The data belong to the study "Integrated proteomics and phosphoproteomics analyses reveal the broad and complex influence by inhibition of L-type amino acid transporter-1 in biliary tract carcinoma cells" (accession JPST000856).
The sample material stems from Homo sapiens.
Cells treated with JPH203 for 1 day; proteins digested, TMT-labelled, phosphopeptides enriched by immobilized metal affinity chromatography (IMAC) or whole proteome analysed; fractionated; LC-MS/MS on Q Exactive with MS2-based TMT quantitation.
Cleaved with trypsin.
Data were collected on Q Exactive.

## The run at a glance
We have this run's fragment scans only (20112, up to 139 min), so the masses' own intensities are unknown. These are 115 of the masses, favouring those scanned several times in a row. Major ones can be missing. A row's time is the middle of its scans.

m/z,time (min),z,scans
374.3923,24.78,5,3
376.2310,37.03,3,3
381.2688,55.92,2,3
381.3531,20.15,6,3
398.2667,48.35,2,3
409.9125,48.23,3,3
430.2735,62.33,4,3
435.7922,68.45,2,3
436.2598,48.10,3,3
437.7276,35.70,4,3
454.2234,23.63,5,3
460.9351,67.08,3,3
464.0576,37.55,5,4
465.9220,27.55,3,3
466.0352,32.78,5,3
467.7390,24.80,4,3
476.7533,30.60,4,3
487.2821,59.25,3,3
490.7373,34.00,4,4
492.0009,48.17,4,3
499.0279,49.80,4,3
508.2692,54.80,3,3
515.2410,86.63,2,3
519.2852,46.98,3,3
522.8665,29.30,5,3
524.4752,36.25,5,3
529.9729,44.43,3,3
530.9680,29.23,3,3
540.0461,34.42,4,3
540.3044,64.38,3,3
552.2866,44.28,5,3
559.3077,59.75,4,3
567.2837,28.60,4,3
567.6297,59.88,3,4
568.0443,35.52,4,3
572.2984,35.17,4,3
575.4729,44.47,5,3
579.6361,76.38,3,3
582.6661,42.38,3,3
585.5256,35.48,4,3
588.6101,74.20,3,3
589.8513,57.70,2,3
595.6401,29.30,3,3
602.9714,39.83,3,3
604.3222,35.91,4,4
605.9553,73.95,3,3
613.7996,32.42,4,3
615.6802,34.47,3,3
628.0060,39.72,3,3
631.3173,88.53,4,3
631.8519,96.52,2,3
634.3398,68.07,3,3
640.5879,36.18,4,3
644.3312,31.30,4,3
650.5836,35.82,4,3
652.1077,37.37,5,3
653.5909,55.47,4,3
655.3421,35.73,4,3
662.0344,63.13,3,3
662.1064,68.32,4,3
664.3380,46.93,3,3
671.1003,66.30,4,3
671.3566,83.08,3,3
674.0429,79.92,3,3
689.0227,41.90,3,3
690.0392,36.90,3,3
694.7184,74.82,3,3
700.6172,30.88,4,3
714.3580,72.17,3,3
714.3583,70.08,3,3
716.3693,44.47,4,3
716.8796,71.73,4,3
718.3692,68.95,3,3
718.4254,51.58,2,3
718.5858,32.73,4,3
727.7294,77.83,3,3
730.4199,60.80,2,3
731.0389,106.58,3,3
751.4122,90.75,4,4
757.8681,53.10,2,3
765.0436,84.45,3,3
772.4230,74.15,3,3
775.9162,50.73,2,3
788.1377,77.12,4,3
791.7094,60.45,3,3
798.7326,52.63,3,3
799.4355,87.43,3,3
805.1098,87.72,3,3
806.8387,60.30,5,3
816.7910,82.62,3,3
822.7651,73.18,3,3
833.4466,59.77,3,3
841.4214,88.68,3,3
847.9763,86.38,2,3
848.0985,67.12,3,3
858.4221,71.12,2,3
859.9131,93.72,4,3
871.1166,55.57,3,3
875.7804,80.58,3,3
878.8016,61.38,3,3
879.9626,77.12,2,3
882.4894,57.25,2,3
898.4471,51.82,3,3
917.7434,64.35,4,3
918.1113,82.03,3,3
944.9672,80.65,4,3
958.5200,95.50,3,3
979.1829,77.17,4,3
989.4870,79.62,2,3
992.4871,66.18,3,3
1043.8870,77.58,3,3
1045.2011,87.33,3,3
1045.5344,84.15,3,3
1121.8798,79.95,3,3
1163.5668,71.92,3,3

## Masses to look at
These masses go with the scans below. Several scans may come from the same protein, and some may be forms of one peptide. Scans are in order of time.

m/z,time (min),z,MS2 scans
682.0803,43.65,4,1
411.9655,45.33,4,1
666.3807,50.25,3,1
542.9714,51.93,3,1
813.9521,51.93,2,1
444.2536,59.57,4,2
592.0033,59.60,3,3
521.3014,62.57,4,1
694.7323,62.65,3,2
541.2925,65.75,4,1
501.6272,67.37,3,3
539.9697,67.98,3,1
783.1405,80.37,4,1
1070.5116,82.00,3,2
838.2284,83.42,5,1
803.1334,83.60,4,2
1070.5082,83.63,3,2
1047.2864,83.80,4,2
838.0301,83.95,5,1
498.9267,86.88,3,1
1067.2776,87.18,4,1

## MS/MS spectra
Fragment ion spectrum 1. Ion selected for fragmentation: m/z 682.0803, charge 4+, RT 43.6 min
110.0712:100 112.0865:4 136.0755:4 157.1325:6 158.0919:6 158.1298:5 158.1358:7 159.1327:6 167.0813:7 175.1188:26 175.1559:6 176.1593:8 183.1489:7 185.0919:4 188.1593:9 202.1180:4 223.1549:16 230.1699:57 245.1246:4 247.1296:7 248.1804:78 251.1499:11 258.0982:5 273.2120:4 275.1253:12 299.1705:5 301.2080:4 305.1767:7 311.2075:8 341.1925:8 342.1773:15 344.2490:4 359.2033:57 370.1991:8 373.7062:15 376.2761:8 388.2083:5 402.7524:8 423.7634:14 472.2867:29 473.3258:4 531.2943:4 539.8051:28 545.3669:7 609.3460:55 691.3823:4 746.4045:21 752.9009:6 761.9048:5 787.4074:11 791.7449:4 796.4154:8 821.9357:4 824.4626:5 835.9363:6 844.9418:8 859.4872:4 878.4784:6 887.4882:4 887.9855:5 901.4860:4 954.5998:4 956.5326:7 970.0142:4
Annotated peaks: no assignments
Sequence: no reliable match

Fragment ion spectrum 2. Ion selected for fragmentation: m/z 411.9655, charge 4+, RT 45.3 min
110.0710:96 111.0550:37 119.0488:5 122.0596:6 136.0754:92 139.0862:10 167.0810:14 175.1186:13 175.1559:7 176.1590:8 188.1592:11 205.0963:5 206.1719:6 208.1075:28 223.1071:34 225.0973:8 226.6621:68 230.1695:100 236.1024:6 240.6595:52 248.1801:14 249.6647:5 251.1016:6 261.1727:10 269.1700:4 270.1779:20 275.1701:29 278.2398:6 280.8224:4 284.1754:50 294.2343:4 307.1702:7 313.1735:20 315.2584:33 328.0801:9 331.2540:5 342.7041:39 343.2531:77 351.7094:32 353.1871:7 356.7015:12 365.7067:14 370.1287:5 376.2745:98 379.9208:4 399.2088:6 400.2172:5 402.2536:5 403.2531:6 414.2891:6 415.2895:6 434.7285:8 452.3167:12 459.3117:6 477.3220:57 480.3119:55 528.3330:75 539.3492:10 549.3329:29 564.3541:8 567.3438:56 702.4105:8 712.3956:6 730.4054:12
Annotated peaks: [(376.2745, "y1 +K[TMT6plex]"), (477.3220, "y2 +T"), (564.3541, "y3 +S"), (343.2531, "b1 +[TMT6plex]-L"), (480.3119, "b2 +H"), (240.6595, "b2^2"), (567.3438, "b3 +S"), (284.1754, "b3^2"), (730.4054, "b4 +Y"), (365.7067, "b4^2"), (459.3117, "y2-18"), (549.3329, "b3-18"), (275.1701, "b3-18^2"), (712.3956, "b4-18"), (356.7015, "b4-18^2"), (400.2172, "b5-98^2"), (315.2584, "a1"), (452.3167, "a2"), (539.3492, "a3"), (702.4105, "a4"), (223.1071, "SY-28 internal"), (225.0973, "HS internal"), (251.1016, "SY internal"), (110.0710, "immonium H"), (136.0754, "immonium Y"), (230.1695, "intact tag")]
Sequence: [TMT6plex]-LHSYS[Phospho]SPSTK[TMT6plex] [medium, 65%]; else [TMT6plex]-LHSYSS[Phospho]PSTK[TMT6plex] [very low, 35%]

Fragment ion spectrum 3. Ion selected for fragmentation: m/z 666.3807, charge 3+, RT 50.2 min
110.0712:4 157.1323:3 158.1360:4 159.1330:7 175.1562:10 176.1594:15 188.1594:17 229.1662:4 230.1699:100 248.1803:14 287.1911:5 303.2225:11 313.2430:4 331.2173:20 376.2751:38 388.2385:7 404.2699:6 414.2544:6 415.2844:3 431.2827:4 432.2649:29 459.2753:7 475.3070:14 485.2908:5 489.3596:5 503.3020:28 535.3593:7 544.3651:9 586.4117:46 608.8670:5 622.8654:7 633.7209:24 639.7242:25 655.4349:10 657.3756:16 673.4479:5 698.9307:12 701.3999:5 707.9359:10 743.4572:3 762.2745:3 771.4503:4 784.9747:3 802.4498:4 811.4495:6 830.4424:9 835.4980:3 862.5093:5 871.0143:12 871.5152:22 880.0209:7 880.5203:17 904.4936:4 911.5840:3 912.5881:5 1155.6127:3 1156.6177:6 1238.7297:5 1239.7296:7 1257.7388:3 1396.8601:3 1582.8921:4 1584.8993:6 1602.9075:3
Annotated peaks: [(376.2751, "y1 +K[TMT6plex]"), (489.3596, "y2 +L"), (586.4117, "y3 +P"), (331.2173, "b1 +[TMT6plex]-T"), (432.2649, "b2 +T"), (503.3020, "b3 +A"), (701.3999, "b5 +PT"), (830.4424, "b6 +E"), (622.8654, "b8^2 +GK[TMT6plex]"), (655.4349, "y4-98"), (535.3593, "y6-98^2"), (1396.8601, "y9-98"), (698.9307, "y9-98^2"), (784.9747, "y11-98^2"), (414.2544, "b2-18"), (485.2908, "b3-18"), (657.3756, "b9-98^2"), (303.2225, "a1"), (404.2699, "a2"), (475.3070, "a3"), (802.4498, "a6"), (633.7209, "precursor-98^3"), (415.2844, "GK[TMT6plex] internal"), (230.1699, "intact tag")]
Sequence: [TMT6plex]-TTAPTEGK[TMT6plex]S[Phospho]PLK[TMT6plex] [high, 99%]

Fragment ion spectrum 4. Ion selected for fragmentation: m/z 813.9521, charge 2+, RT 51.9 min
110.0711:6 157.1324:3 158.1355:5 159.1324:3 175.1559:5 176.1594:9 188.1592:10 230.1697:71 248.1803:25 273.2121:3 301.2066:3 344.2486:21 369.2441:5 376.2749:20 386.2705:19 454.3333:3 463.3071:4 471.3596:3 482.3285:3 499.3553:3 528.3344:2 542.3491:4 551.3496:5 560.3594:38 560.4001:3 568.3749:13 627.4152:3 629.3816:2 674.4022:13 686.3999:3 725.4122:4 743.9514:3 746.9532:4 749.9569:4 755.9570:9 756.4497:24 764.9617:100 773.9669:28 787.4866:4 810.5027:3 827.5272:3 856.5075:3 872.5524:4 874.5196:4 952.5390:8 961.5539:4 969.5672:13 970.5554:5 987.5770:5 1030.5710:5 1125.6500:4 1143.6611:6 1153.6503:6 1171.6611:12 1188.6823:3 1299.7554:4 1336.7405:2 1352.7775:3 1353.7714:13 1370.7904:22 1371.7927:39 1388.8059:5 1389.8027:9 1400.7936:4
Annotated peaks: [(376.2749, "y1 +K[TMT6plex]"), (463.3071, "y2 +S"), (560.3594, "y3 +P"), (674.4022, "y4 +N"), (787.4866, "y5 +L"), (874.5196, "y6 +S"), (961.5539, "y7 +S"), (386.2705, "b1 +[TMT6plex]-R"), (499.3553, "b2 +L"), (542.3491, "y3-18"), (856.5075, "y6-18"), (1030.5710, "y8-98"), (1143.6611, "y9-98"), (482.3285, "b2-17"), (568.3749, "b3-98"), (969.5672, "b7-98"), (1153.6503, "b9-98"), (471.3596, "a2"), (764.9617, "precursor-98^2"), (230.1697, "intact tag")]
Sequence: [TMT6plex]-RLS[Phospho]SSLNPSK[TMT6plex] [fairly high, 95%]

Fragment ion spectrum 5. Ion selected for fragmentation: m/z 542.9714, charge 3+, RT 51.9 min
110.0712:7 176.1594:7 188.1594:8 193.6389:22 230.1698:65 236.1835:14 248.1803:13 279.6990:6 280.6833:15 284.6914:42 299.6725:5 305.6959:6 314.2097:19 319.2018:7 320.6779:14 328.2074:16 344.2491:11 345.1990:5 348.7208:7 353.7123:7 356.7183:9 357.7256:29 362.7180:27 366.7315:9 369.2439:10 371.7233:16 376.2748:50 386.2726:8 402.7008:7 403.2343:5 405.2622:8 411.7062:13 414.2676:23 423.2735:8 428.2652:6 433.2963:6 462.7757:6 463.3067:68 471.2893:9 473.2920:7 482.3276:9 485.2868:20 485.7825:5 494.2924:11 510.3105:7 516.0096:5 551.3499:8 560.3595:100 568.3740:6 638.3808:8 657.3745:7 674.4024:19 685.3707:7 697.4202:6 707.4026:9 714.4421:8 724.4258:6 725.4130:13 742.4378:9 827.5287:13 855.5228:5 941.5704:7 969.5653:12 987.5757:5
Same neutral mass as scan 4, in a different charge state and at about the same time. Shared peaks include scan 4's b1, y1, y2, y3 and y4.
Annotated peaks: [(376.2748, "y1 +K[TMT6plex]"), (463.3067, "y2 +S"), (560.3595, "y3 +P"), (280.6833, "y3^2"), (674.4024, "y4 +N"), (386.2726, "b1 +[TMT6plex]-R"), (193.6389, "b1^2"), (657.3745, "y4-17"), (482.3276, "b2-17"), (568.3740, "b3-98"), (284.6914, "b3-98^2"), (328.2074, "b4-98^2"), (742.4378, "b5-98"), (371.7233, "b5-98^2"), (411.7062, "b5-18^2"), (855.5228, "b6-98"), (428.2652, "b6-98^2"), (969.5653, "b7-98"), (485.2868, "b7-98^2"), (510.3105, "precursor-98^3"), (230.1698, "intact tag")]
Sequence: [TMT6plex]-RLS[Phospho]SSLNPSK[TMT6plex] [fairly high, 95%]

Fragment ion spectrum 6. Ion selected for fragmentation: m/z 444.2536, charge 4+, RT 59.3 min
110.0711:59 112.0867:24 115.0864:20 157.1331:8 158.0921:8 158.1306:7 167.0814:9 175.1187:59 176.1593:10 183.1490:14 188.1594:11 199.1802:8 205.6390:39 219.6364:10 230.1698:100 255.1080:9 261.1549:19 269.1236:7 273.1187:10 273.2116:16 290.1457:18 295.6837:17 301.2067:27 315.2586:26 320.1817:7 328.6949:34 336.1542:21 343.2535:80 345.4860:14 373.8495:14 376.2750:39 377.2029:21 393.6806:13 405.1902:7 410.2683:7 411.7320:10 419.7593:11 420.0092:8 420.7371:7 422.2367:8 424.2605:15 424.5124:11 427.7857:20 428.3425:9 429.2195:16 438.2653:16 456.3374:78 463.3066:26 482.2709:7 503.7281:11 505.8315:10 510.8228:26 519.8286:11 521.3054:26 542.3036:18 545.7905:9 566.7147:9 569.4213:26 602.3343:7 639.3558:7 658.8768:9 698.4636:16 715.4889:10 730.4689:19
Annotated peaks: [(175.1187, "y1 +R"), (290.1457, "y2 +D"), (328.6949, "y5^2 +PIR"), (343.2535, "b1 +[TMT6plex]-L"), (456.3374, "b2 +L"), (569.4213, "b3 +L"), (698.4636, "b4 +E"), (427.7857, "b5^2 +R"), (158.0921, "y1-17"), (273.1187, "y2-17"), (429.2195, "y3-17"), (542.3036, "y4-17"), (639.3558, "y5-17"), (320.1817, "y5-17^2"), (411.7320, "y7-98^2"), (510.8228, "b7-98^2"), (315.2586, "a1"), (428.3425, "a2"), (419.7593, "precursor-98^4"), (482.2709, "PIRD internal"), (112.0867, "immonium R-17"), (230.1698, "intact tag"), (420.0092, "precursor-98^4 iso1")]
Sequence: [TMT6plex]-LLLERPS[Phospho]PIRDR [high, 99%]

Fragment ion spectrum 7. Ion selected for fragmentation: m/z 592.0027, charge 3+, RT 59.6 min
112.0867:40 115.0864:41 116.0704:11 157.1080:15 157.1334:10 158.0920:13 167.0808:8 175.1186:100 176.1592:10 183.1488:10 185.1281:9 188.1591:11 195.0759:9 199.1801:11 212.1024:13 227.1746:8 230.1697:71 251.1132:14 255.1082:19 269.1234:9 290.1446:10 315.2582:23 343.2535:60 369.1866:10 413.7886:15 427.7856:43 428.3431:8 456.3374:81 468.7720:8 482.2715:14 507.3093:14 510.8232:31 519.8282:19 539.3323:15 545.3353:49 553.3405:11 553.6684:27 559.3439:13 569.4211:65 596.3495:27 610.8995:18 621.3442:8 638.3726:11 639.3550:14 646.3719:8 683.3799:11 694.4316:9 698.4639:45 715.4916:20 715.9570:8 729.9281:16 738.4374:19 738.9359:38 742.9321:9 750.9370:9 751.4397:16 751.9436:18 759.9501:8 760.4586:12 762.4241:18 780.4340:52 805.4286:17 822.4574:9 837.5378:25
Same neutral mass as scan 6, in a different charge state and at about the same time. The peaks in common include that scan's b1, b2, b3, b4, b5^2, y1 and y2.
Annotated peaks: [(175.1186, "y1 +R"), (290.1446, "y2 +D"), (343.2535, "b1 +[TMT6plex]-L"), (456.3374, "b2 +L"), (569.4211, "b3 +L"), (698.4639, "b4 +E"), (427.7856, "b5^2 +R"), (742.9321, "b10^2"), (157.1080, "y1-18"), (158.0920, "y1-17"), (638.3726, "y5-18"), (639.3550, "y5-17"), (822.4574, "y7-98"), (837.5378, "b5-17"), (510.8232, "b7-98^2"), (315.2582, "a1"), (428.3431, "a2"), (559.3439, "precursor-98^3"), (199.1801, "LL-28 internal"), (227.1746, "LL internal"), (482.2715, "PIRD internal"), (112.0867, "immonium R-17"), (230.1697, "intact tag")]
Sequence: [TMT6plex]-LLLERPS[Phospho]PIRDR [high, 99%]

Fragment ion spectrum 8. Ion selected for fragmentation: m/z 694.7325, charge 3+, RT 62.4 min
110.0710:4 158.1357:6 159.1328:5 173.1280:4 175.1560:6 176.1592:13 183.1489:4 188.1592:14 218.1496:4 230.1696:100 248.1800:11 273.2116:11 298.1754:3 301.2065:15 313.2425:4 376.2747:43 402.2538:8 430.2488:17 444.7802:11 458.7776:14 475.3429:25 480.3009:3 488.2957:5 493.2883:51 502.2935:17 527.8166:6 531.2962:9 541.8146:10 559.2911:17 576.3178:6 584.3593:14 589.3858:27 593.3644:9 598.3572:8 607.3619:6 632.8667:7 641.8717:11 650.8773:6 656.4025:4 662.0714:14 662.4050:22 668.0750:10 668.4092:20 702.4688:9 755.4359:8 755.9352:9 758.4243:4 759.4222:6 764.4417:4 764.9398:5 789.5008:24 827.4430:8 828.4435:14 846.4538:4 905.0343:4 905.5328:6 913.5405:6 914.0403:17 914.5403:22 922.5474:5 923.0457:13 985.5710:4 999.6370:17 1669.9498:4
Annotated peaks: [(376.2747, "y1 +K[TMT6plex]"), (475.3429, "y2 +V"), (589.3858, "y3 +N"), (702.4688, "y4 +I"), (789.5008, "y5 +S"), (999.6370, "y7 +PI"), (301.2065, "b1 +[TMT6plex]-A"), (430.2488, "b2 +E"), (559.2911, "b3 +E"), (458.7776, "b4^2 +K[TMT6plex]"), (985.5710, "b5-98"), (493.2883, "b5-98^2"), (541.8146, "b6-98^2"), (598.3572, "b7-98^2"), (641.8717, "b8-98^2"), (755.4359, "b10-98^2"), (273.2116, "a1"), (402.2538, "a2"), (531.2962, "a3"), (662.0714, "precursor-98^3"), (298.1754, "PIS internal"), (230.1696, "intact tag"), (662.4050, "precursor-98^3 iso1"), (755.9352, "b10-98^2 iso1")]
Sequence: [TMT6plex]-AEEK[TMT6plex]S[Phospho]PISINVK[TMT6plex] [high, 99%]

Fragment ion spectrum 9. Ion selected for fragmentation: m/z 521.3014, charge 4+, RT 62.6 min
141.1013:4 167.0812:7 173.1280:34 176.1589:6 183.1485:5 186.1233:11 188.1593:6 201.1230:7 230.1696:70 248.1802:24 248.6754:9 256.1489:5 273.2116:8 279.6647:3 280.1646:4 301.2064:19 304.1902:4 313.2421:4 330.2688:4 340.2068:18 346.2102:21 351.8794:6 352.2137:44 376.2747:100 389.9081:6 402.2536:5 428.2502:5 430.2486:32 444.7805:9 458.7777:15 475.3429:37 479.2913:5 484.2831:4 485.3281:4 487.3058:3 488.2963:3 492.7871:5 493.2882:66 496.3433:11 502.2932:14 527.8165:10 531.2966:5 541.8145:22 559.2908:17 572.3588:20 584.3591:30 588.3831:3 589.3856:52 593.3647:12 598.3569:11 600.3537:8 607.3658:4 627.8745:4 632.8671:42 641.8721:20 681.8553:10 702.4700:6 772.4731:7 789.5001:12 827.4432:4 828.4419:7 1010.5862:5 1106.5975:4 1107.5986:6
The same neutral mass as scan 8, at another charge and at about the same time. Recurring here: scan 8's b2, b3, b4^2, y1, y2, y3, y4 and y5.
Annotated peaks: [(376.2747, "y1 +K[TMT6plex]"), (475.3429, "y2 +V"), (589.3856, "y3 +N"), (702.4700, "y4 +I"), (789.5001, "y5 +S"), (301.2064, "b1 +[TMT6plex]-A"), (430.2486, "b2 +E"), (559.2908, "b3 +E"), (458.7777, "b4^2 +K[TMT6plex]"), (572.3588, "y3-17"), (772.4731, "y5-17"), (493.2882, "b5-98^2"), (541.8145, "b6-98^2"), (598.3569, "b7-98^2"), (641.8721, "b8-98^2"), (681.8553, "b8-18^2"), (273.2116, "a1"), (402.2536, "a2"), (531.2966, "a3"), (173.1280, "IS-28 internal"), (201.1230, "IS internal"), (428.2502, "ISIN internal"), (487.3058, "EK[TMT6plex] internal"), (230.1696, "intact tag")]
Sequence: [TMT6plex]-AEEK[TMT6plex]S[Phospho]PISINVK[TMT6plex] [high, 99%]

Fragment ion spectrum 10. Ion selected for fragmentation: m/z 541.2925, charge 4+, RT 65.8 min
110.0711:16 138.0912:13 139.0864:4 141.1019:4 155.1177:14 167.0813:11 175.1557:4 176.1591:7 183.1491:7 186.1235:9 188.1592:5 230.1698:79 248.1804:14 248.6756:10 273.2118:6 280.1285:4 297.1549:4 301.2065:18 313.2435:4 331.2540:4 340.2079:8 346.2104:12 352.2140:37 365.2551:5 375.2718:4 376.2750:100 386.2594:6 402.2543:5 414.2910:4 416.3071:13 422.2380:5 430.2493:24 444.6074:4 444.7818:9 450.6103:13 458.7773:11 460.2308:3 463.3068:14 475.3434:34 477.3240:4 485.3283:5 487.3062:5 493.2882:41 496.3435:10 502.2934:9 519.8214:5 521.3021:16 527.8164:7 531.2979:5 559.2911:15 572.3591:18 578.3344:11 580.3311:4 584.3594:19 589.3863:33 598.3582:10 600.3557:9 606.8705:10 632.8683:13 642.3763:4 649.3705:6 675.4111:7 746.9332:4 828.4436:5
Compared with scan 9, the neutral mass is about 79.96 Da heavier. The peaks in common include that scan's b1, b2, b3, b4^2, y1, y2 and y3.
Annotated peaks: [(376.2750, "y1 +K[TMT6plex]"), (475.3434, "y2 +V"), (589.3863, "y3 +N"), (301.2065, "b1 +[TMT6plex]-A"), (430.2493, "b2 +E"), (559.2911, "b3 +E"), (458.7773, "b4^2 +K[TMT6plex]"), (572.3591, "y3-17"), (493.2882, "b5-98^2"), (598.3582, "b7-98^2"), (273.2118, "a1"), (402.2543, "a2"), (531.2979, "a3"), (230.1698, "intact tag")]
Sequence: [TMT6plex]-AEEK[TMT6plex]S[Phospho]PIS[Phospho]INVK[TMT6plex] [high, 99%]

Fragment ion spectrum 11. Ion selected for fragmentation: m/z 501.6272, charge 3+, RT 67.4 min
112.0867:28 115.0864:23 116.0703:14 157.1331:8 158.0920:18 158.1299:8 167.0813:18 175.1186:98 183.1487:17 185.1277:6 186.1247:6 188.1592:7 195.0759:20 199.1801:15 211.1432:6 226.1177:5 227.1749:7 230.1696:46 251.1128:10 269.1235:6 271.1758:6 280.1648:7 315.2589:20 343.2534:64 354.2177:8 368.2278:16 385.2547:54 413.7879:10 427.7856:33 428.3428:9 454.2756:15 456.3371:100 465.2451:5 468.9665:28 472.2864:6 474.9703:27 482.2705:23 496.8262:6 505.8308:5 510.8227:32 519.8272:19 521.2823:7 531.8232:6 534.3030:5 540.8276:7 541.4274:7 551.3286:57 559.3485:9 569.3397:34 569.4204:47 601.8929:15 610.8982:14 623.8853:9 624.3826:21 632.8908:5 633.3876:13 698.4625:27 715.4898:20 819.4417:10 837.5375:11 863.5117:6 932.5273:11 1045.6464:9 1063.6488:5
Compared with scan 6, this peptide measures about 271.13 Da lighter. Shared peaks include that scan's b1, b2, b3, b4, b5^2 and y1.
Annotated peaks: [(175.1186, "y1 +R"), (385.2547, "y3 +PI"), (343.2534, "b1 +[TMT6plex]-L"), (456.3371, "b2 +L"), (569.4204, "b3 +L"), (698.4625, "b4 +E"), (427.7856, "b5^2 +R"), (158.0920, "y1-17"), (271.1758, "y2-17"), (368.2278, "y3-17"), (454.2756, "y4-98"), (551.3286, "y5-98"), (354.2177, "y6-98^2"), (531.8232, "y9-98^2"), (837.5375, "b5-17"), (510.8227, "b7-98^2"), (559.3485, "b8-98^2"), (315.2589, "a1"), (428.3428, "a2"), (541.4274, "a3"), (468.9665, "precursor-98^3"), (183.1487, "PI-28 internal"), (199.1801, "LL-28 internal"), (211.1432, "PI internal"), (227.1749, "LL internal"), (112.0867, "immonium R-17"), (230.1696, "intact tag")]
Sequence: [TMT6plex]-LLLERPS[Phospho]PIR [high, 99%]

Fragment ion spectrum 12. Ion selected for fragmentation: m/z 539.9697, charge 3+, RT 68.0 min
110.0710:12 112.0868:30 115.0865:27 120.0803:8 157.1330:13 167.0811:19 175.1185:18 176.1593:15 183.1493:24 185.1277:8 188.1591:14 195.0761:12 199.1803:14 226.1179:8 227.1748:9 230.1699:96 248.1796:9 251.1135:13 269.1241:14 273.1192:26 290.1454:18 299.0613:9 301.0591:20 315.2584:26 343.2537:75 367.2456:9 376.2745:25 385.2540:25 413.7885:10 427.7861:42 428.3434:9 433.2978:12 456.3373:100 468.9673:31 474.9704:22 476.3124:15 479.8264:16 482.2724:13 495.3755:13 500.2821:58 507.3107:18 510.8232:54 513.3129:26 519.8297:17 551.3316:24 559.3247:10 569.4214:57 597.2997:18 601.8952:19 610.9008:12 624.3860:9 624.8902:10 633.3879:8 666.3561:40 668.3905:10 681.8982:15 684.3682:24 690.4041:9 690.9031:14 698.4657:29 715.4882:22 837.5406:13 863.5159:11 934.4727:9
Relative to scan 11, the neutral mass is about 115.03 Da heavier. Shared peaks include that scan's b1, b2, b3, b4 and b5^2. Moved by the same mass: scan 11's y1 to 290.1454 (y2 here), y3 to 500.2821 (y4 here).
Annotated peaks: [(290.1454, "y2 +RD"), (500.2821, "y4 +PI"), (343.2537, "b1 +[TMT6plex]-L"), (456.3373, "b2 +L"), (569.4214, "b3 +L"), (698.4657, "b4 +E"), (427.7861, "b5^2 +R"), (476.3124, "b6^2 +P"), (273.1192, "y2-17"), (482.2724, "y4-18"), (666.3561, "y6-98"), (837.5406, "b5-17"), (510.8232, "b7-98^2"), (315.2584, "a1"), (428.3434, "a2"), (507.3107, "precursor-98^3"), (199.1803, "LL-28 internal"), (227.1748, "LL internal"), (367.2456, "PIR internal"), (112.0868, "immonium R-17"), (230.1699, "intact tag")]
Sequence: [TMT6plex]-LLLERPS[Phospho]PIRD [high, 99%]

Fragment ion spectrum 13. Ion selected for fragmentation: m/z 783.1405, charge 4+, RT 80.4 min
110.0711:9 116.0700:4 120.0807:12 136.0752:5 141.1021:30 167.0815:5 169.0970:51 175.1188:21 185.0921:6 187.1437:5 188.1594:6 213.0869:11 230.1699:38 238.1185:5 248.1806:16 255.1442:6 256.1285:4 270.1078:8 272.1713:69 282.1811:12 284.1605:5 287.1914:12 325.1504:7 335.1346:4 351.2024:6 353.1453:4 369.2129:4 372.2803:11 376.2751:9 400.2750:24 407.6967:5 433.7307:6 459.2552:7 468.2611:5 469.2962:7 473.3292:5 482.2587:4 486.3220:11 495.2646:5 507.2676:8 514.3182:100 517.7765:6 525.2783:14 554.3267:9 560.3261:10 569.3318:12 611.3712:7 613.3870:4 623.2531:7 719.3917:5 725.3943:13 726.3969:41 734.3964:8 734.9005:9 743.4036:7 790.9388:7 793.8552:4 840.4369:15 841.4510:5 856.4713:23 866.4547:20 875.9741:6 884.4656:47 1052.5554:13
Annotated peaks: [(175.1188, "y1 +R"), (272.1713, "y2 +P"), (623.2531, "y5 +PSS[Phospho]"), (287.1914, "b1 +[TMT6plex]-G"), (400.2750, "b2 +L"), (514.3182, "b3 +N"), (611.3712, "b4 +P"), (726.3969, "b5 +D"), (884.4656, "b7 +GT"), (1052.5554, "b9 +PA"), (255.1442, "y2-17"), (525.2783, "y5-98"), (569.3318, "y9-98^2"), (866.4547, "b7-18"), (372.2803, "a2"), (486.3220, "a3"), (856.4713, "a7"), (141.1021, "PA-28 internal"), (167.0815, "PS-18 internal"), (169.0970, "PA internal"), (185.0921, "PS internal"), (213.0869, "PD internal"), (238.1185, "GTP-18 internal"), (256.1285, "GTP internal"), (270.1078, "PDG internal"), (282.1811, "PAL internal"), (369.2129, "PALS internal"), (613.3870, "PASK[TMT6plex] internal"), (120.0807, "immonium F"), (230.1699, "intact tag")]
Sequence: [TMT6plex]-GLNPDGTPALSTLGGFS[Phospho]PASK[TMT6plex]PSS[Phospho]PR [very low, 30%]; else [TMT6plex]-GLNPDGTPALS[Phospho]TLGGFSPASK[TMT6plex]PSS[Phospho]PR [very low, 25%]; else [TMT6plex]-GLNPDGTPALST[Phospho]LGGFSPASK[TMT6plex]PSS[Phospho]PR [very low, 20%]; else [TMT6plex]-GLNPDGT[Phospho]PALSTLGGFSPASK[TMT6plex]PSS[Phospho]PR [very low, 10%]

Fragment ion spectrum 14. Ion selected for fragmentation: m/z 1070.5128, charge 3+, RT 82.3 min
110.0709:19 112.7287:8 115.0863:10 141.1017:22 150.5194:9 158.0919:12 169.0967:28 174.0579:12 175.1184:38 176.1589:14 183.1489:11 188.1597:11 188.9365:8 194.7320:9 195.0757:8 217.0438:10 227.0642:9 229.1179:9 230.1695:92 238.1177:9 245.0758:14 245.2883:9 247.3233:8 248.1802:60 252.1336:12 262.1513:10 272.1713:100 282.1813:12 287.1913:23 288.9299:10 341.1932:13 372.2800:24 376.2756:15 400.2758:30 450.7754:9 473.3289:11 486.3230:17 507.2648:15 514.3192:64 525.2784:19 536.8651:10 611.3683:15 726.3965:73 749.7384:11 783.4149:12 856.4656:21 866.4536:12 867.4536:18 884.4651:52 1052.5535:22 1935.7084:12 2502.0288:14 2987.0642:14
Annotated peaks: [(175.1184, "y1 +R"), (272.1713, "y2 +P"), (287.1913, "b1 +[TMT6plex]-G"), (400.2758, "b2 +L"), (514.3192, "b3 +N"), (611.3683, "b4 +P"), (726.3965, "b5 +D"), (783.4149, "b6 +G"), (884.4651, "b7 +T"), (1052.5535, "b9 +PA"), (158.0919, "y1-17"), (341.1932, "y3-98"), (525.2784, "y5-98"), (866.4536, "b7-18"), (372.2800, "a2"), (486.3230, "a3"), (856.4656, "a7"), (141.1017, "PA-28 internal"), (169.0967, "PA internal"), (282.1813, "PAL internal"), (230.1695, "intact tag")]
Sequence: [TMT6plex]-GLNPDGTPALS[Phospho]TLGGFS[Phospho]PASK[TMT6plex]PSS[Phospho]PR [very low, 25%]; else [TMT6plex]-GLNPDGTPALSTLGGFS[Phospho]PAS[Phospho]K[TMT6plex]PSS[Phospho]PR [very low, 15%]; else [TMT6plex]-GLNPDGTPALST[Phospho]LGGFS[Phospho]PASK[TMT6plex]PSS[Phospho]PR [very low, 15%]; else [TMT6plex]-GLNPDGTPALS[Phospho]TLGGFSPAS[Phospho]K[TMT6plex]PSS[Phospho]PR [very low, 10%]

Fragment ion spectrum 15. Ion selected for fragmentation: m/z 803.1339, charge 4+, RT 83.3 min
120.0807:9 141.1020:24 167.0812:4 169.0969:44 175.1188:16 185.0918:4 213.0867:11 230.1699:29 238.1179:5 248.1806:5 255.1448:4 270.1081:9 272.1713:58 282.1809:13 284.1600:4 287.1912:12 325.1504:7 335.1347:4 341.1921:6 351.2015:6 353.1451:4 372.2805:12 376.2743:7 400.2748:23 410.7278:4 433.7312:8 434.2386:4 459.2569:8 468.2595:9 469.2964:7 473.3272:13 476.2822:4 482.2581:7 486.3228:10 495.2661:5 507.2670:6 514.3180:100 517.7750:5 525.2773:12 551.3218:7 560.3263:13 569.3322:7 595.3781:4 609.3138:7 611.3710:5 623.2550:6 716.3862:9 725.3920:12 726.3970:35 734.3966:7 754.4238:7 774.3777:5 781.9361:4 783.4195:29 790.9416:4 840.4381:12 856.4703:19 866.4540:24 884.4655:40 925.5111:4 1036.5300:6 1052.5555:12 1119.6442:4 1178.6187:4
Annotated peaks: [(175.1188, "y1 +R"), (272.1713, "y2 +P"), (623.2550, "y5 +PSS[Phospho]"), (287.1912, "b1 +[TMT6plex]-G"), (400.2748, "b2 +L"), (514.3180, "b3 +N"), (611.3710, "b4 +P"), (726.3970, "b5 +D"), (783.4195, "b6 +G"), (884.4655, "b7 +T"), (1052.5555, "b9 +PA"), (255.1448, "y2-17"), (341.1921, "y3-98"), (525.2773, "y5-98"), (569.3322, "y9-98^2"), (609.3138, "y9-18^2"), (866.4540, "b7-18"), (372.2805, "a2"), (486.3228, "a3"), (856.4703, "a7"), (141.1020, "PA-28 internal"), (167.0812, "PS-18 internal"), (169.0969, "PA internal"), (185.0918, "PS internal"), (213.0867, "PD internal"), (270.1081, "PDG internal"), (282.1809, "PAL internal"), (120.0807, "immonium F"), (230.1699, "intact tag")]
Sequence: [TMT6plex]-GLNPDGTPALS[Phospho]TLGGFS[Phospho]PASK[TMT6plex]PSS[Phospho]PR [very low, 30%]; else [TMT6plex]-GLNPDGTPALST[Phospho]LGGFS[Phospho]PASK[TMT6plex]PSS[Phospho]PR [very low, 25%]; else [TMT6plex]-GLNPDGTPALSTLGGFS[Phospho]PAS[Phospho]K[TMT6plex]PSS[Phospho]PR [very low, 15%]; else [TMT6plex]-GLNPDGT[Phospho]PALSTLGGFS[Phospho]PASK[TMT6plex]PSS[Phospho]PR [very low, 10%]

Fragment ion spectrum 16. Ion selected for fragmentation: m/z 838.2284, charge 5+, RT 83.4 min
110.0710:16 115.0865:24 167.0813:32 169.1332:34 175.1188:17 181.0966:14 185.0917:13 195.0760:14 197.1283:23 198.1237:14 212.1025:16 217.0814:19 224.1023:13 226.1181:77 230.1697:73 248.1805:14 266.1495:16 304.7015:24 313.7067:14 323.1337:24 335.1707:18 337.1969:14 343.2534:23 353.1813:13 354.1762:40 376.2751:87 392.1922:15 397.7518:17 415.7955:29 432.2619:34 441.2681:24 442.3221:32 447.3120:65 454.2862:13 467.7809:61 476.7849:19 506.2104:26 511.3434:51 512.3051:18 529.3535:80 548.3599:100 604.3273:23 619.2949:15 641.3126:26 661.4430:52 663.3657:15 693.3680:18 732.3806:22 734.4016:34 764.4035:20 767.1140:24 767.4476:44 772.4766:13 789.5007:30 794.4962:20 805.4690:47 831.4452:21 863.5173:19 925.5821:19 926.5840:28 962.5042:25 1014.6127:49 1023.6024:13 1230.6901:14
Annotated peaks: [(376.2751, "y1 +K[TMT6plex]"), (447.3120, "y2 +A"), (548.3599, "y3 +T"), (661.4430, "y4 +L"), (789.5007, "y5 +Q"), (1014.6127, "y7 +PQ"), (1230.6901, "y9 +SE"), (343.2534, "b1 +[TMT6plex]-L"), (442.3221, "b2 +V"), (529.3535, "b3 +S"), (794.4962, "b6 +PPA"), (1023.6024, "b9 +SAA"), (772.4766, "y5-17"), (511.3434, "b3-18"), (863.5173, "b7-18"), (266.1495, "PPA internal"), (353.1813, "SPPA internal"), (354.1762, "PQQ internal"), (641.3126, "PVSELD internal"), (230.1697, "intact tag")]
Sequence: [TMT6plex]-LVSPPASAAASS[Phospho]PSSSPSPQPVSELDLSSEPQQLTAK[TMT6plex] via the M+1 peak [very low, 30%]; else [TMT6plex]-LVSPPASAAASSPSSS[Phospho]PSPQPVSELDLSSEPQQLTAK[TMT6plex] via the M+1 peak [very low, 15%]; else [TMT6plex]-LVSPPASAAASSPSSSPS[Phospho]PQPVSELDLSSEPQQLTAK[TMT6plex] via the M+1 peak [very low, 15%]; else [TMT6plex]-LVSPPASAAAS[Phospho]SPSSSPSPQPVSELDLSSEPQQLTAK[TMT6plex] via the M+1 peak [very low, 10%]

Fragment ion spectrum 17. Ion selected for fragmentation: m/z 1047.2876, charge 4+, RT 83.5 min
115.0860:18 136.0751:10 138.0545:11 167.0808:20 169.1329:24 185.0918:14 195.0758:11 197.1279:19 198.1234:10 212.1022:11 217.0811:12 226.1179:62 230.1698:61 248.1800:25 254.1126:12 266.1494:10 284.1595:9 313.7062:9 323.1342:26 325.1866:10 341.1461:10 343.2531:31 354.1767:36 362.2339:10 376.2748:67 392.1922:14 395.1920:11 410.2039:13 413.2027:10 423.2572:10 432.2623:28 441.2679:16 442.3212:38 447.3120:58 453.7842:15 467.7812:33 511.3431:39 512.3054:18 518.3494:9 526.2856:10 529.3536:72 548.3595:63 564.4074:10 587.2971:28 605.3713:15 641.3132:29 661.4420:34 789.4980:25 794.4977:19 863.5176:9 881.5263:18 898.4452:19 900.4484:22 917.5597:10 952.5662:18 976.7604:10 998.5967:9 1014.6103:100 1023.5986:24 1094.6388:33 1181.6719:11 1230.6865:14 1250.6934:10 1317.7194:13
Annotated peaks: [(376.2748, "y1 +K[TMT6plex]"), (447.3120, "y2 +A"), (548.3595, "y3 +T"), (661.4420, "y4 +L"), (789.4980, "y5 +Q"), (917.5597, "y6 +Q"), (1014.6103, "y7 +P"), (1230.6865, "y9 +SE"), (1317.7194, "y10 +S"), (343.2531, "b1 +[TMT6plex]-L"), (442.3212, "b2 +V"), (529.3536, "b3 +S"), (794.4977, "b6 +PPA"), (881.5263, "b7 +S"), (952.5662, "b8 +A"), (1023.5986, "b9 +A"), (1094.6388, "b10 +A"), (1181.6719, "b11 +S"), (511.3431, "b3-18"), (863.5176, "b7-18"), (1250.6934, "b12-98"), (167.0808, "SP-18 internal"), (169.1329, "PV-28 internal"), (185.0918, "SP internal"), (197.1279, "PV internal"), (198.1234, "PQ-28 internal"), (217.0811, "SE internal"), (226.1179, "PQ internal"), (266.1494, "PPA internal"), (284.1595, "VSP internal"), (325.1866, "QPV internal"), (354.1767, "PQQ internal"), (410.2039, "PSPQ internal"), (413.2027, "PVSE internal"), (526.2856, "PVSEL internal"), (641.3132, "PVSELD internal"), (230.1698, "intact tag")]
Sequence: [TMT6plex]-LVSPPASAAASS[Phospho]PSSSPSPQPVSELDLSSEPQQLTAK[TMT6plex] [low, 40%]; else [TMT6plex]-LVSPPASAAASSPSSS[Phospho]PSPQPVSELDLSSEPQQLTAK[TMT6plex] [very low, 20%]; else [TMT6plex]-LVSPPASAAASSPSSSPS[Phospho]PQPVSELDLSSEPQQLTAK[TMT6plex] [very low, 20%]; else [TMT6plex]-LVSPPASAAASSPS[Phospho]SSPSPQPVSELDLSSEPQQLTAK[TMT6plex] [very low, 5%]

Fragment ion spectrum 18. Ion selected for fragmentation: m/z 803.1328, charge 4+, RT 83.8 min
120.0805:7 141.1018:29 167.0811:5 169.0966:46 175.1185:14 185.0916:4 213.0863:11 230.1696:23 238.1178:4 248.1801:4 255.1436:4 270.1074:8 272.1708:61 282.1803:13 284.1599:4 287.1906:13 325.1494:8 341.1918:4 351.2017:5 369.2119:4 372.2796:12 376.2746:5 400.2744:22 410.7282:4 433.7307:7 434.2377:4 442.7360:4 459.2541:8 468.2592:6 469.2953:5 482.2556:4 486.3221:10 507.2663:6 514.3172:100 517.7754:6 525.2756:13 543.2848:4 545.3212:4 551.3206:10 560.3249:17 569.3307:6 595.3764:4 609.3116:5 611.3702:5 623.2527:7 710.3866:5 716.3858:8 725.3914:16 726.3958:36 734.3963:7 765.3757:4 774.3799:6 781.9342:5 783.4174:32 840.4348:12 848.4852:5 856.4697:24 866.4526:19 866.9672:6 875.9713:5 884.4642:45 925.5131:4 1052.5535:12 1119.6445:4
Annotated peaks: [(175.1185, "y1 +R"), (272.1708, "y2 +P"), (623.2527, "y5 +PSS[Phospho]"), (287.1906, "b1 +[TMT6plex]-G"), (400.2744, "b2 +L"), (514.3172, "b3 +N"), (611.3702, "b4 +P"), (726.3958, "b5 +D"), (783.4174, "b6 +G"), (884.4642, "b7 +T"), (1052.5535, "b9 +PA"), (255.1436, "y2-17"), (341.1918, "y3-98"), (525.2756, "y5-98"), (569.3307, "y9-98^2"), (609.3116, "y9-18^2"), (866.4526, "b7-18"), (372.2796, "a2"), (486.3221, "a3"), (856.4697, "a7"), (141.1018, "PA-28 internal"), (167.0811, "PS-18 internal"), (169.0966, "PA internal"), (185.0916, "PS internal"), (213.0863, "PD internal"), (270.1074, "PDG internal"), (282.1803, "PAL internal"), (120.0805, "immonium F"), (230.1696, "intact tag")]
Sequence: [TMT6plex]-GLNPDGTPALS[Phospho]TLGGFS[Phospho]PASK[TMT6plex]PSS[Phospho]PR [very low, 35%]; else [TMT6plex]-GLNPDGTPALST[Phospho]LGGFS[Phospho]PASK[TMT6plex]PSS[Phospho]PR [very low, 30%]; else [TMT6plex]-GLNPDGTPALSTLGGFS[Phospho]PAS[Phospho]K[TMT6plex]PSS[Phospho]PR [very low, 15%]

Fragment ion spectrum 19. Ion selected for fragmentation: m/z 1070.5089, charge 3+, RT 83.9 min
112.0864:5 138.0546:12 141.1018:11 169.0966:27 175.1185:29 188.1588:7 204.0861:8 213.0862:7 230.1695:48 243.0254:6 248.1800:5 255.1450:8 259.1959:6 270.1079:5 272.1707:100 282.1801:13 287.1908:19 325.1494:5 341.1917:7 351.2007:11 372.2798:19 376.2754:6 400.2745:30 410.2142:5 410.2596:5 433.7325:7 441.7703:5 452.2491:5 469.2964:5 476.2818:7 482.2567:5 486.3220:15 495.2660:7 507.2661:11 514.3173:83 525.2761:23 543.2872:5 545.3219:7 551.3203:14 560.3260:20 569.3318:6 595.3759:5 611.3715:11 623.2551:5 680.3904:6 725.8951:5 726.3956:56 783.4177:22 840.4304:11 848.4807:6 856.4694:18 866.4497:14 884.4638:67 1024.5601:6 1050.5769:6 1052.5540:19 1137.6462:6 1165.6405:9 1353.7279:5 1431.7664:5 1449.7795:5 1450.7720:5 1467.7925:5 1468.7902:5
Annotated peaks: [(175.1185, "y1 +R"), (272.1707, "y2 +P"), (623.2551, "y5 +PSS[Phospho]"), (287.1908, "b1 +[TMT6plex]-G"), (400.2745, "b2 +L"), (514.3173, "b3 +N"), (611.3715, "b4 +P"), (726.3956, "b5 +D"), (783.4177, "b6 +G"), (884.4638, "b7 +T"), (1052.5540, "b9 +PA"), (1165.6405, "b10 +L"), (255.1450, "y2-17"), (341.1917, "y3-98"), (525.2761, "y5-98"), (441.7703, "y6-98^2"), (1137.6462, "y9-98"), (569.3318, "y9-98^2"), (866.4497, "b7-18"), (259.1959, "a1"), (372.2798, "a2"), (486.3220, "a3"), (856.4694, "a7"), (1024.5601, "a9"), (141.1018, "PA-28 internal"), (169.0966, "PA internal"), (213.0862, "PD internal"), (270.1079, "PDG internal"), (282.1801, "PAL internal"), (112.0864, "immonium R-17"), (230.1695, "intact tag")]
Sequence: [TMT6plex]-GLNPDGTPALS[Phospho]TLGGFS[Phospho]PASK[TMT6plex]PSS[Phospho]PR [low, 45%]; else [TMT6plex]-GLNPDGTPALST[Phospho]LGGFS[Phospho]PASK[TMT6plex]PSS[Phospho]PR [low, 40%]; else [TMT6plex]-GLNPDGTPALS[Phospho]T[Phospho]LGGFSPASK[TMT6plex]PSS[Phospho]PR [very low, 5%]

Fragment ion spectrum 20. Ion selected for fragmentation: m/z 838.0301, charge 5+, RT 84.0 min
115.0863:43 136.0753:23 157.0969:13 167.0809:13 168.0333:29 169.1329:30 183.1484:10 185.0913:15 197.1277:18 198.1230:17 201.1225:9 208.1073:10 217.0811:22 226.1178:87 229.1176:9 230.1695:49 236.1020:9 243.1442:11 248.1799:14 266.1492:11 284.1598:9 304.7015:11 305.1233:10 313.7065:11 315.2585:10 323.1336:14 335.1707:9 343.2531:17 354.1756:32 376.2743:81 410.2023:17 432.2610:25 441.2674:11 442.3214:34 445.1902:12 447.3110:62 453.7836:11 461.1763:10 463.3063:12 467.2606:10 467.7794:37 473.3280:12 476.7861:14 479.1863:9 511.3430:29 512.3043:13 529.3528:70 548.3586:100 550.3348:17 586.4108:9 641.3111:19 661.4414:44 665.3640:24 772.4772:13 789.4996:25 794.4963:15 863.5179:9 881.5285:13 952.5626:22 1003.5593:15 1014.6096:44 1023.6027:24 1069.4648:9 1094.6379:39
Annotated peaks: [(376.2743, "y1 +K[TMT6plex]"), (447.3110, "y2 +A"), (548.3586, "y3 +T"), (661.4414, "y4 +L"), (789.4996, "y5 +Q"), (1014.6096, "y7 +PQ"), (343.2531, "b1 +[TMT6plex]-L"), (442.3214, "b2 +V"), (529.3528, "b3 +S"), (794.4963, "b6 +PPA"), (881.5285, "b7 +S"), (952.5626, "b8 +A"), (1023.6027, "b9 +A"), (1094.6379, "b10 +A"), (772.4772, "y5-17"), (511.3430, "b3-18"), (863.5179, "b7-18"), (315.2585, "a1"), (157.0969, "SP-28 internal"), (167.0809, "SP-18 internal"), (169.1329, "PV-28 internal"), (185.0913, "SP internal"), (197.1277, "PV internal"), (198.1230, "PQ-28 internal"), (201.1225, "LS internal"), (217.0811, "SE internal"), (226.1178, "PQ internal"), (229.1176, "LD internal"), (266.1492, "PPA internal"), (284.1598, "VSP internal"), (354.1756, "PQQ internal"), (410.2023, "PSPQ internal"), (445.1902, "SELD internal"), (467.2606, "PQQL internal"), (641.3111, "PVSELD internal"), (230.1695, "intact tag")]
Sequence: [TMT6plex]-LVSPPASAAASS[Phospho]PSSSPSPQPVSELDLSSEPQQLTAK[TMT6plex] [very low, 30%]; else [TMT6plex]-LVSPPASAAASSPSSS[Phospho]PSPQPVSELDLSSEPQQLTAK[TMT6plex] [very low, 15%]; else [TMT6plex]-LVSPPASAAASSPSSSPS[Phospho]PQPVSELDLSSEPQQLTAK[TMT6plex] [very low, 15%]; else [TMT6plex]-LVSPPASAAASSPSSSPSPQPVSELDLSS[Phospho]EPQQLTAK[TMT6plex] [very low, 5%]

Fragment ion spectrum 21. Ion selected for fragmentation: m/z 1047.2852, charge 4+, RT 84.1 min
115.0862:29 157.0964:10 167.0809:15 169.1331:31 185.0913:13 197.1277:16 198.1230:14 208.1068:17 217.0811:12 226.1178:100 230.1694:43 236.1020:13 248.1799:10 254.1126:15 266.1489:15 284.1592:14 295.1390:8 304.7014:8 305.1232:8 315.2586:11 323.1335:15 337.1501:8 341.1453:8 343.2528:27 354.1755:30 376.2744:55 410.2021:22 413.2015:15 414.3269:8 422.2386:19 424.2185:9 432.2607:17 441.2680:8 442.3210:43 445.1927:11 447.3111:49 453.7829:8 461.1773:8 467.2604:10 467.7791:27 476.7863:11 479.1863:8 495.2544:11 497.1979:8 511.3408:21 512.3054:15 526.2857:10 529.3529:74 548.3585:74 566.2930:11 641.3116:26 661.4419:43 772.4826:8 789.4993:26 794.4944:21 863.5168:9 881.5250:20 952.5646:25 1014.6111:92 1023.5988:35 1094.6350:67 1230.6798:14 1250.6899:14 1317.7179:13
Annotated peaks: [(376.2744, "y1 +K[TMT6plex]"), (447.3111, "y2 +A"), (548.3585, "y3 +T"), (661.4419, "y4 +L"), (789.4993, "y5 +Q"), (1014.6111, "y7 +PQ"), (1230.6798, "y9 +SE"), (1317.7179, "y10 +S"), (343.2528, "b1 +[TMT6plex]-L"), (442.3210, "b2 +V"), (529.3529, "b3 +S"), (794.4944, "b6 +PPA"), (881.5250, "b7 +S"), (952.5646, "b8 +A"), (1023.5988, "b9 +A"), (1094.6350, "b10 +A"), (511.3408, "b3-18"), (863.5168, "b7-18"), (1250.6899, "b12-98"), (315.2586, "a1"), (414.3269, "a2"), (157.0964, "SP-28 internal"), (167.0809, "SP-18 internal"), (169.1331, "PV-28 internal"), (185.0913, "SP internal"), (197.1277, "PV internal"), (198.1230, "PQ-28 internal"), (217.0811, "SE internal"), (226.1178, "PQ internal"), (266.1489, "PPA internal"), (284.1592, "VSP internal"), (354.1755, "PQQ internal"), (410.2021, "PSPQ internal"), (413.2015, "PVSE internal"), (422.2386, "PQPV internal"), (424.2185, "PPASA internal"), (445.1927, "SELD internal"), (467.2604, "PQQL internal"), (495.2544, "PPASAA internal"), (526.2857, "PVSEL internal"), (641.3116, "PVSELD internal"), (230.1694, "intact tag")]
Sequence: [TMT6plex]-LVSPPASAAASS[Phospho]PSSSPSPQPVSELDLSSEPQQLTAK[TMT6plex] [low, 40%]; else [TMT6plex]-LVSPPASAAASSPSSS[Phospho]PSPQPVSELDLSSEPQQLTAK[TMT6plex] [very low, 15%]; else [TMT6plex]-LVSPPASAAASSPSSSPS[Phospho]PQPVSELDLSSEPQQLTAK[TMT6plex] [very low, 15%]

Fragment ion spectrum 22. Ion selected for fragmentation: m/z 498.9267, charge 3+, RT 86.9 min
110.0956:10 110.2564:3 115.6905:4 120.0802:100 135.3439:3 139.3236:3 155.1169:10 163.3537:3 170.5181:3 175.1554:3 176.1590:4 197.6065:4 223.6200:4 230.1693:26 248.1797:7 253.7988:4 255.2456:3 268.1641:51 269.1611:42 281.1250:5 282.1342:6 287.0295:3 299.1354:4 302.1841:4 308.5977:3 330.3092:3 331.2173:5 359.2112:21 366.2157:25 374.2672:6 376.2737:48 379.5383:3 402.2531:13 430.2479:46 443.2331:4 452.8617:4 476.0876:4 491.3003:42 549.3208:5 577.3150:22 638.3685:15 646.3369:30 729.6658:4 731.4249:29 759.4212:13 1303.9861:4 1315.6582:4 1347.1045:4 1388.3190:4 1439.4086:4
Annotated peaks: [(376.2737, "y1 +K[TMT6plex]"), (491.3003, "y2 +D"), (638.3685, "y3 +F"), (359.2112, "b1 +[TMT6plex]-E"), (430.2479, "b2 +A"), (577.3150, "b3 +F"), (646.3369, "b4-98"), (759.4212, "b5-98"), (331.2173, "a1"), (402.2531, "a2"), (549.3208, "a3"), (120.0802, "immonium F"), (230.1693, "intact tag")]
Sequence: [TMT6plex]-EAFS[Phospho]LFDK[TMT6plex] [high, 99%]

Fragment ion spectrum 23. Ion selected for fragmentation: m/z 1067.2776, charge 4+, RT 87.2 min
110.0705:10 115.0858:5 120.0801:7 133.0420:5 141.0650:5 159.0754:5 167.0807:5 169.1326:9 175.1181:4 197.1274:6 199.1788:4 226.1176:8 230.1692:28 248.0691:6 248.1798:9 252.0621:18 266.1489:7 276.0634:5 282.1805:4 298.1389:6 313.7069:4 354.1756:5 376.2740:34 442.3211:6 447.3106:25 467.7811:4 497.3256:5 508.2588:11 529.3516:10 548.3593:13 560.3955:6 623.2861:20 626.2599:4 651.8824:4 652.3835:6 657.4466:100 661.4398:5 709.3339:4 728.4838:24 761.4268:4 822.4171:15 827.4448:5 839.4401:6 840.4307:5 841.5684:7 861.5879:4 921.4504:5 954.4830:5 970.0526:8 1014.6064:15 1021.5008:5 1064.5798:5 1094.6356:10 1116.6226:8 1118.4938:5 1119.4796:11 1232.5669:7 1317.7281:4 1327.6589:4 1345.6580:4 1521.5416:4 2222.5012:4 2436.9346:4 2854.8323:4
Annotated peaks: [(376.2740, "y1 +K[TMT6plex]"), (447.3106, "y2 +A"), (548.3593, "y3 +T"), (661.4398, "y4 +L"), (1014.6064, "y7 +PQQ"), (442.3211, "b2 +[TMT6plex]-LV"), (529.3516, "b3 +S"), (1094.6356, "b10"), (266.1489, "PPA internal"), (354.1756, "PQQ internal"), (230.1692, "intact tag")]
Sequence: [TMT6plex]-LVSPPASAAASS[Phospho]PSSS[Phospho]PSPQPVSELDLSSEPQQLTAK[TMT6plex] [very low, 15%]; else [TMT6plex]-LVSPPASAAASS[Phospho]PSSSPS[Phospho]PQPVSELDLSSEPQQLTAK[TMT6plex] [very low, 15%]; else [TMT6plex]-LVSPPASAAASSPSSS[Phospho]PS[Phospho]PQPVSELDLSSEPQQLTAK[TMT6plex] [very low, 10%]

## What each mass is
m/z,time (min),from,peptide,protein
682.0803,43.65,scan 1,not assigned,-
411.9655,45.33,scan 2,[TMT6plex]-LHSYS[Phospho]SPSTK[TMT6plex] (site uncertain),RBM15
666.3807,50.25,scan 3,[TMT6plex]-TTAPTEGK[TMT6plex]S[Phospho]PLK[TMT6plex],RBM15
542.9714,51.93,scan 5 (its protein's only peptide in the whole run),[TMT6plex]-RLS[Phospho]SSLNPSK[TMT6plex],ATR (rests on one peptide)
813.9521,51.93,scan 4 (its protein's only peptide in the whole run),[TMT6plex]-RLS[Phospho]SSLNPSK[TMT6plex],ATR (rests on one peptide)
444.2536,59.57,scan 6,[TMT6plex]-LLLERPS[Phospho]PIRDR,RBM15
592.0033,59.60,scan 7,[TMT6plex]-LLLERPS[Phospho]PIRDR,RBM15
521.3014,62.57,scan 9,[TMT6plex]-AEEK[TMT6plex]S[Phospho]PISINVK[TMT6plex],CCNL1
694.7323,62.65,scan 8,[TMT6plex]-AEEK[TMT6plex]S[Phospho]PISINVK[TMT6plex],CCNL1
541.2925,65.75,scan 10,[TMT6plex]-AEEK[TMT6plex]S[Phospho]PIS[Phospho]INVK[TMT6plex],CCNL1
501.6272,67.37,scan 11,[TMT6plex]-LLLERPS[Phospho]PIR,RBM15
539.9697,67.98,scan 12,[TMT6plex]-LLLERPS[Phospho]PIRD,RBM15
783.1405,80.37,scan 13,[TMT6plex]-GLNPDGTPALSTLGGFS[Phospho]PASK[TMT6plex]PSS[Phospho]PR (only a guess),"CCNL1, if the peptide is right"
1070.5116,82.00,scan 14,[TMT6plex]-GLNPDGTPALS[Phospho]TLGGFS[Phospho]PASK[TMT6plex]PSS[Phospho]PR (only a guess),"CCNL1, if the peptide is right"
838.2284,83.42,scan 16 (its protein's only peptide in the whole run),[TMT6plex]-LVSPPASAAASS[Phospho]PSSSPSPQPVSELDLSSEPQQLTAK[TMT6plex] via the M+1 peak (only a guess),"LSM14B (or a close relative), if the peptide is right (rests on one peptide)"
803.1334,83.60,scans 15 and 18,[TMT6plex]-GLNPDGTPALS[Phospho]TLGGFS[Phospho]PASK[TMT6plex]PSS[Phospho]PR (site uncertain),CCNL1
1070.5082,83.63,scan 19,[TMT6plex]-GLNPDGTPALS[Phospho]TLGGFS[Phospho]PASK[TMT6plex]PSS[Phospho]PR (site uncertain),CCNL1
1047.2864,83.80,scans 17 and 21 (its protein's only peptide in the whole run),[TMT6plex]-LVSPPASAAASS[Phospho]PSSSPSPQPVSELDLSSEPQQLTAK[TMT6plex] (site uncertain),LSM14B (or a close relative) (rests on one peptide)
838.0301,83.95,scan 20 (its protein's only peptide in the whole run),[TMT6plex]-LVSPPASAAASS[Phospho]PSSSPSPQPVSELDLSSEPQQLTAK[TMT6plex] (only a guess),"LSM14B (or a close relative), if the peptide is right (rests on one peptide)"
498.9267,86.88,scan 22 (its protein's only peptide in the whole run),[TMT6plex]-EAFS[Phospho]LFDK[TMT6plex],CALM1 (or a close relative) (rests on one peptide)
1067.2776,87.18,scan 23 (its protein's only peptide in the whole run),[TMT6plex]-LVSPPASAAASS[Phospho]PSSS[Phospho]PSPQPVSELDLSSEPQQLTAK[TMT6plex] (only a guess),"LSM14B (or a close relative), if the peptide is right (rests on one peptide)"

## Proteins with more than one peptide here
- Scans 2, 3, 6, 7, 11 and 12: 5 peptides of RNA-binding protein 15 (RBM15, Q96T37). These scans cover residues 123-132, 694-705 and 733-744 of its 977 residues.
- Scans 8, 9, 10, 15, 18 and 19: 2 peptides of Cyclin-L1 (CCNL1, Q9UK58). These scans cover residues 319-344 and 348-359 of its 526 residues. Scans 13 and 14 may belong here too.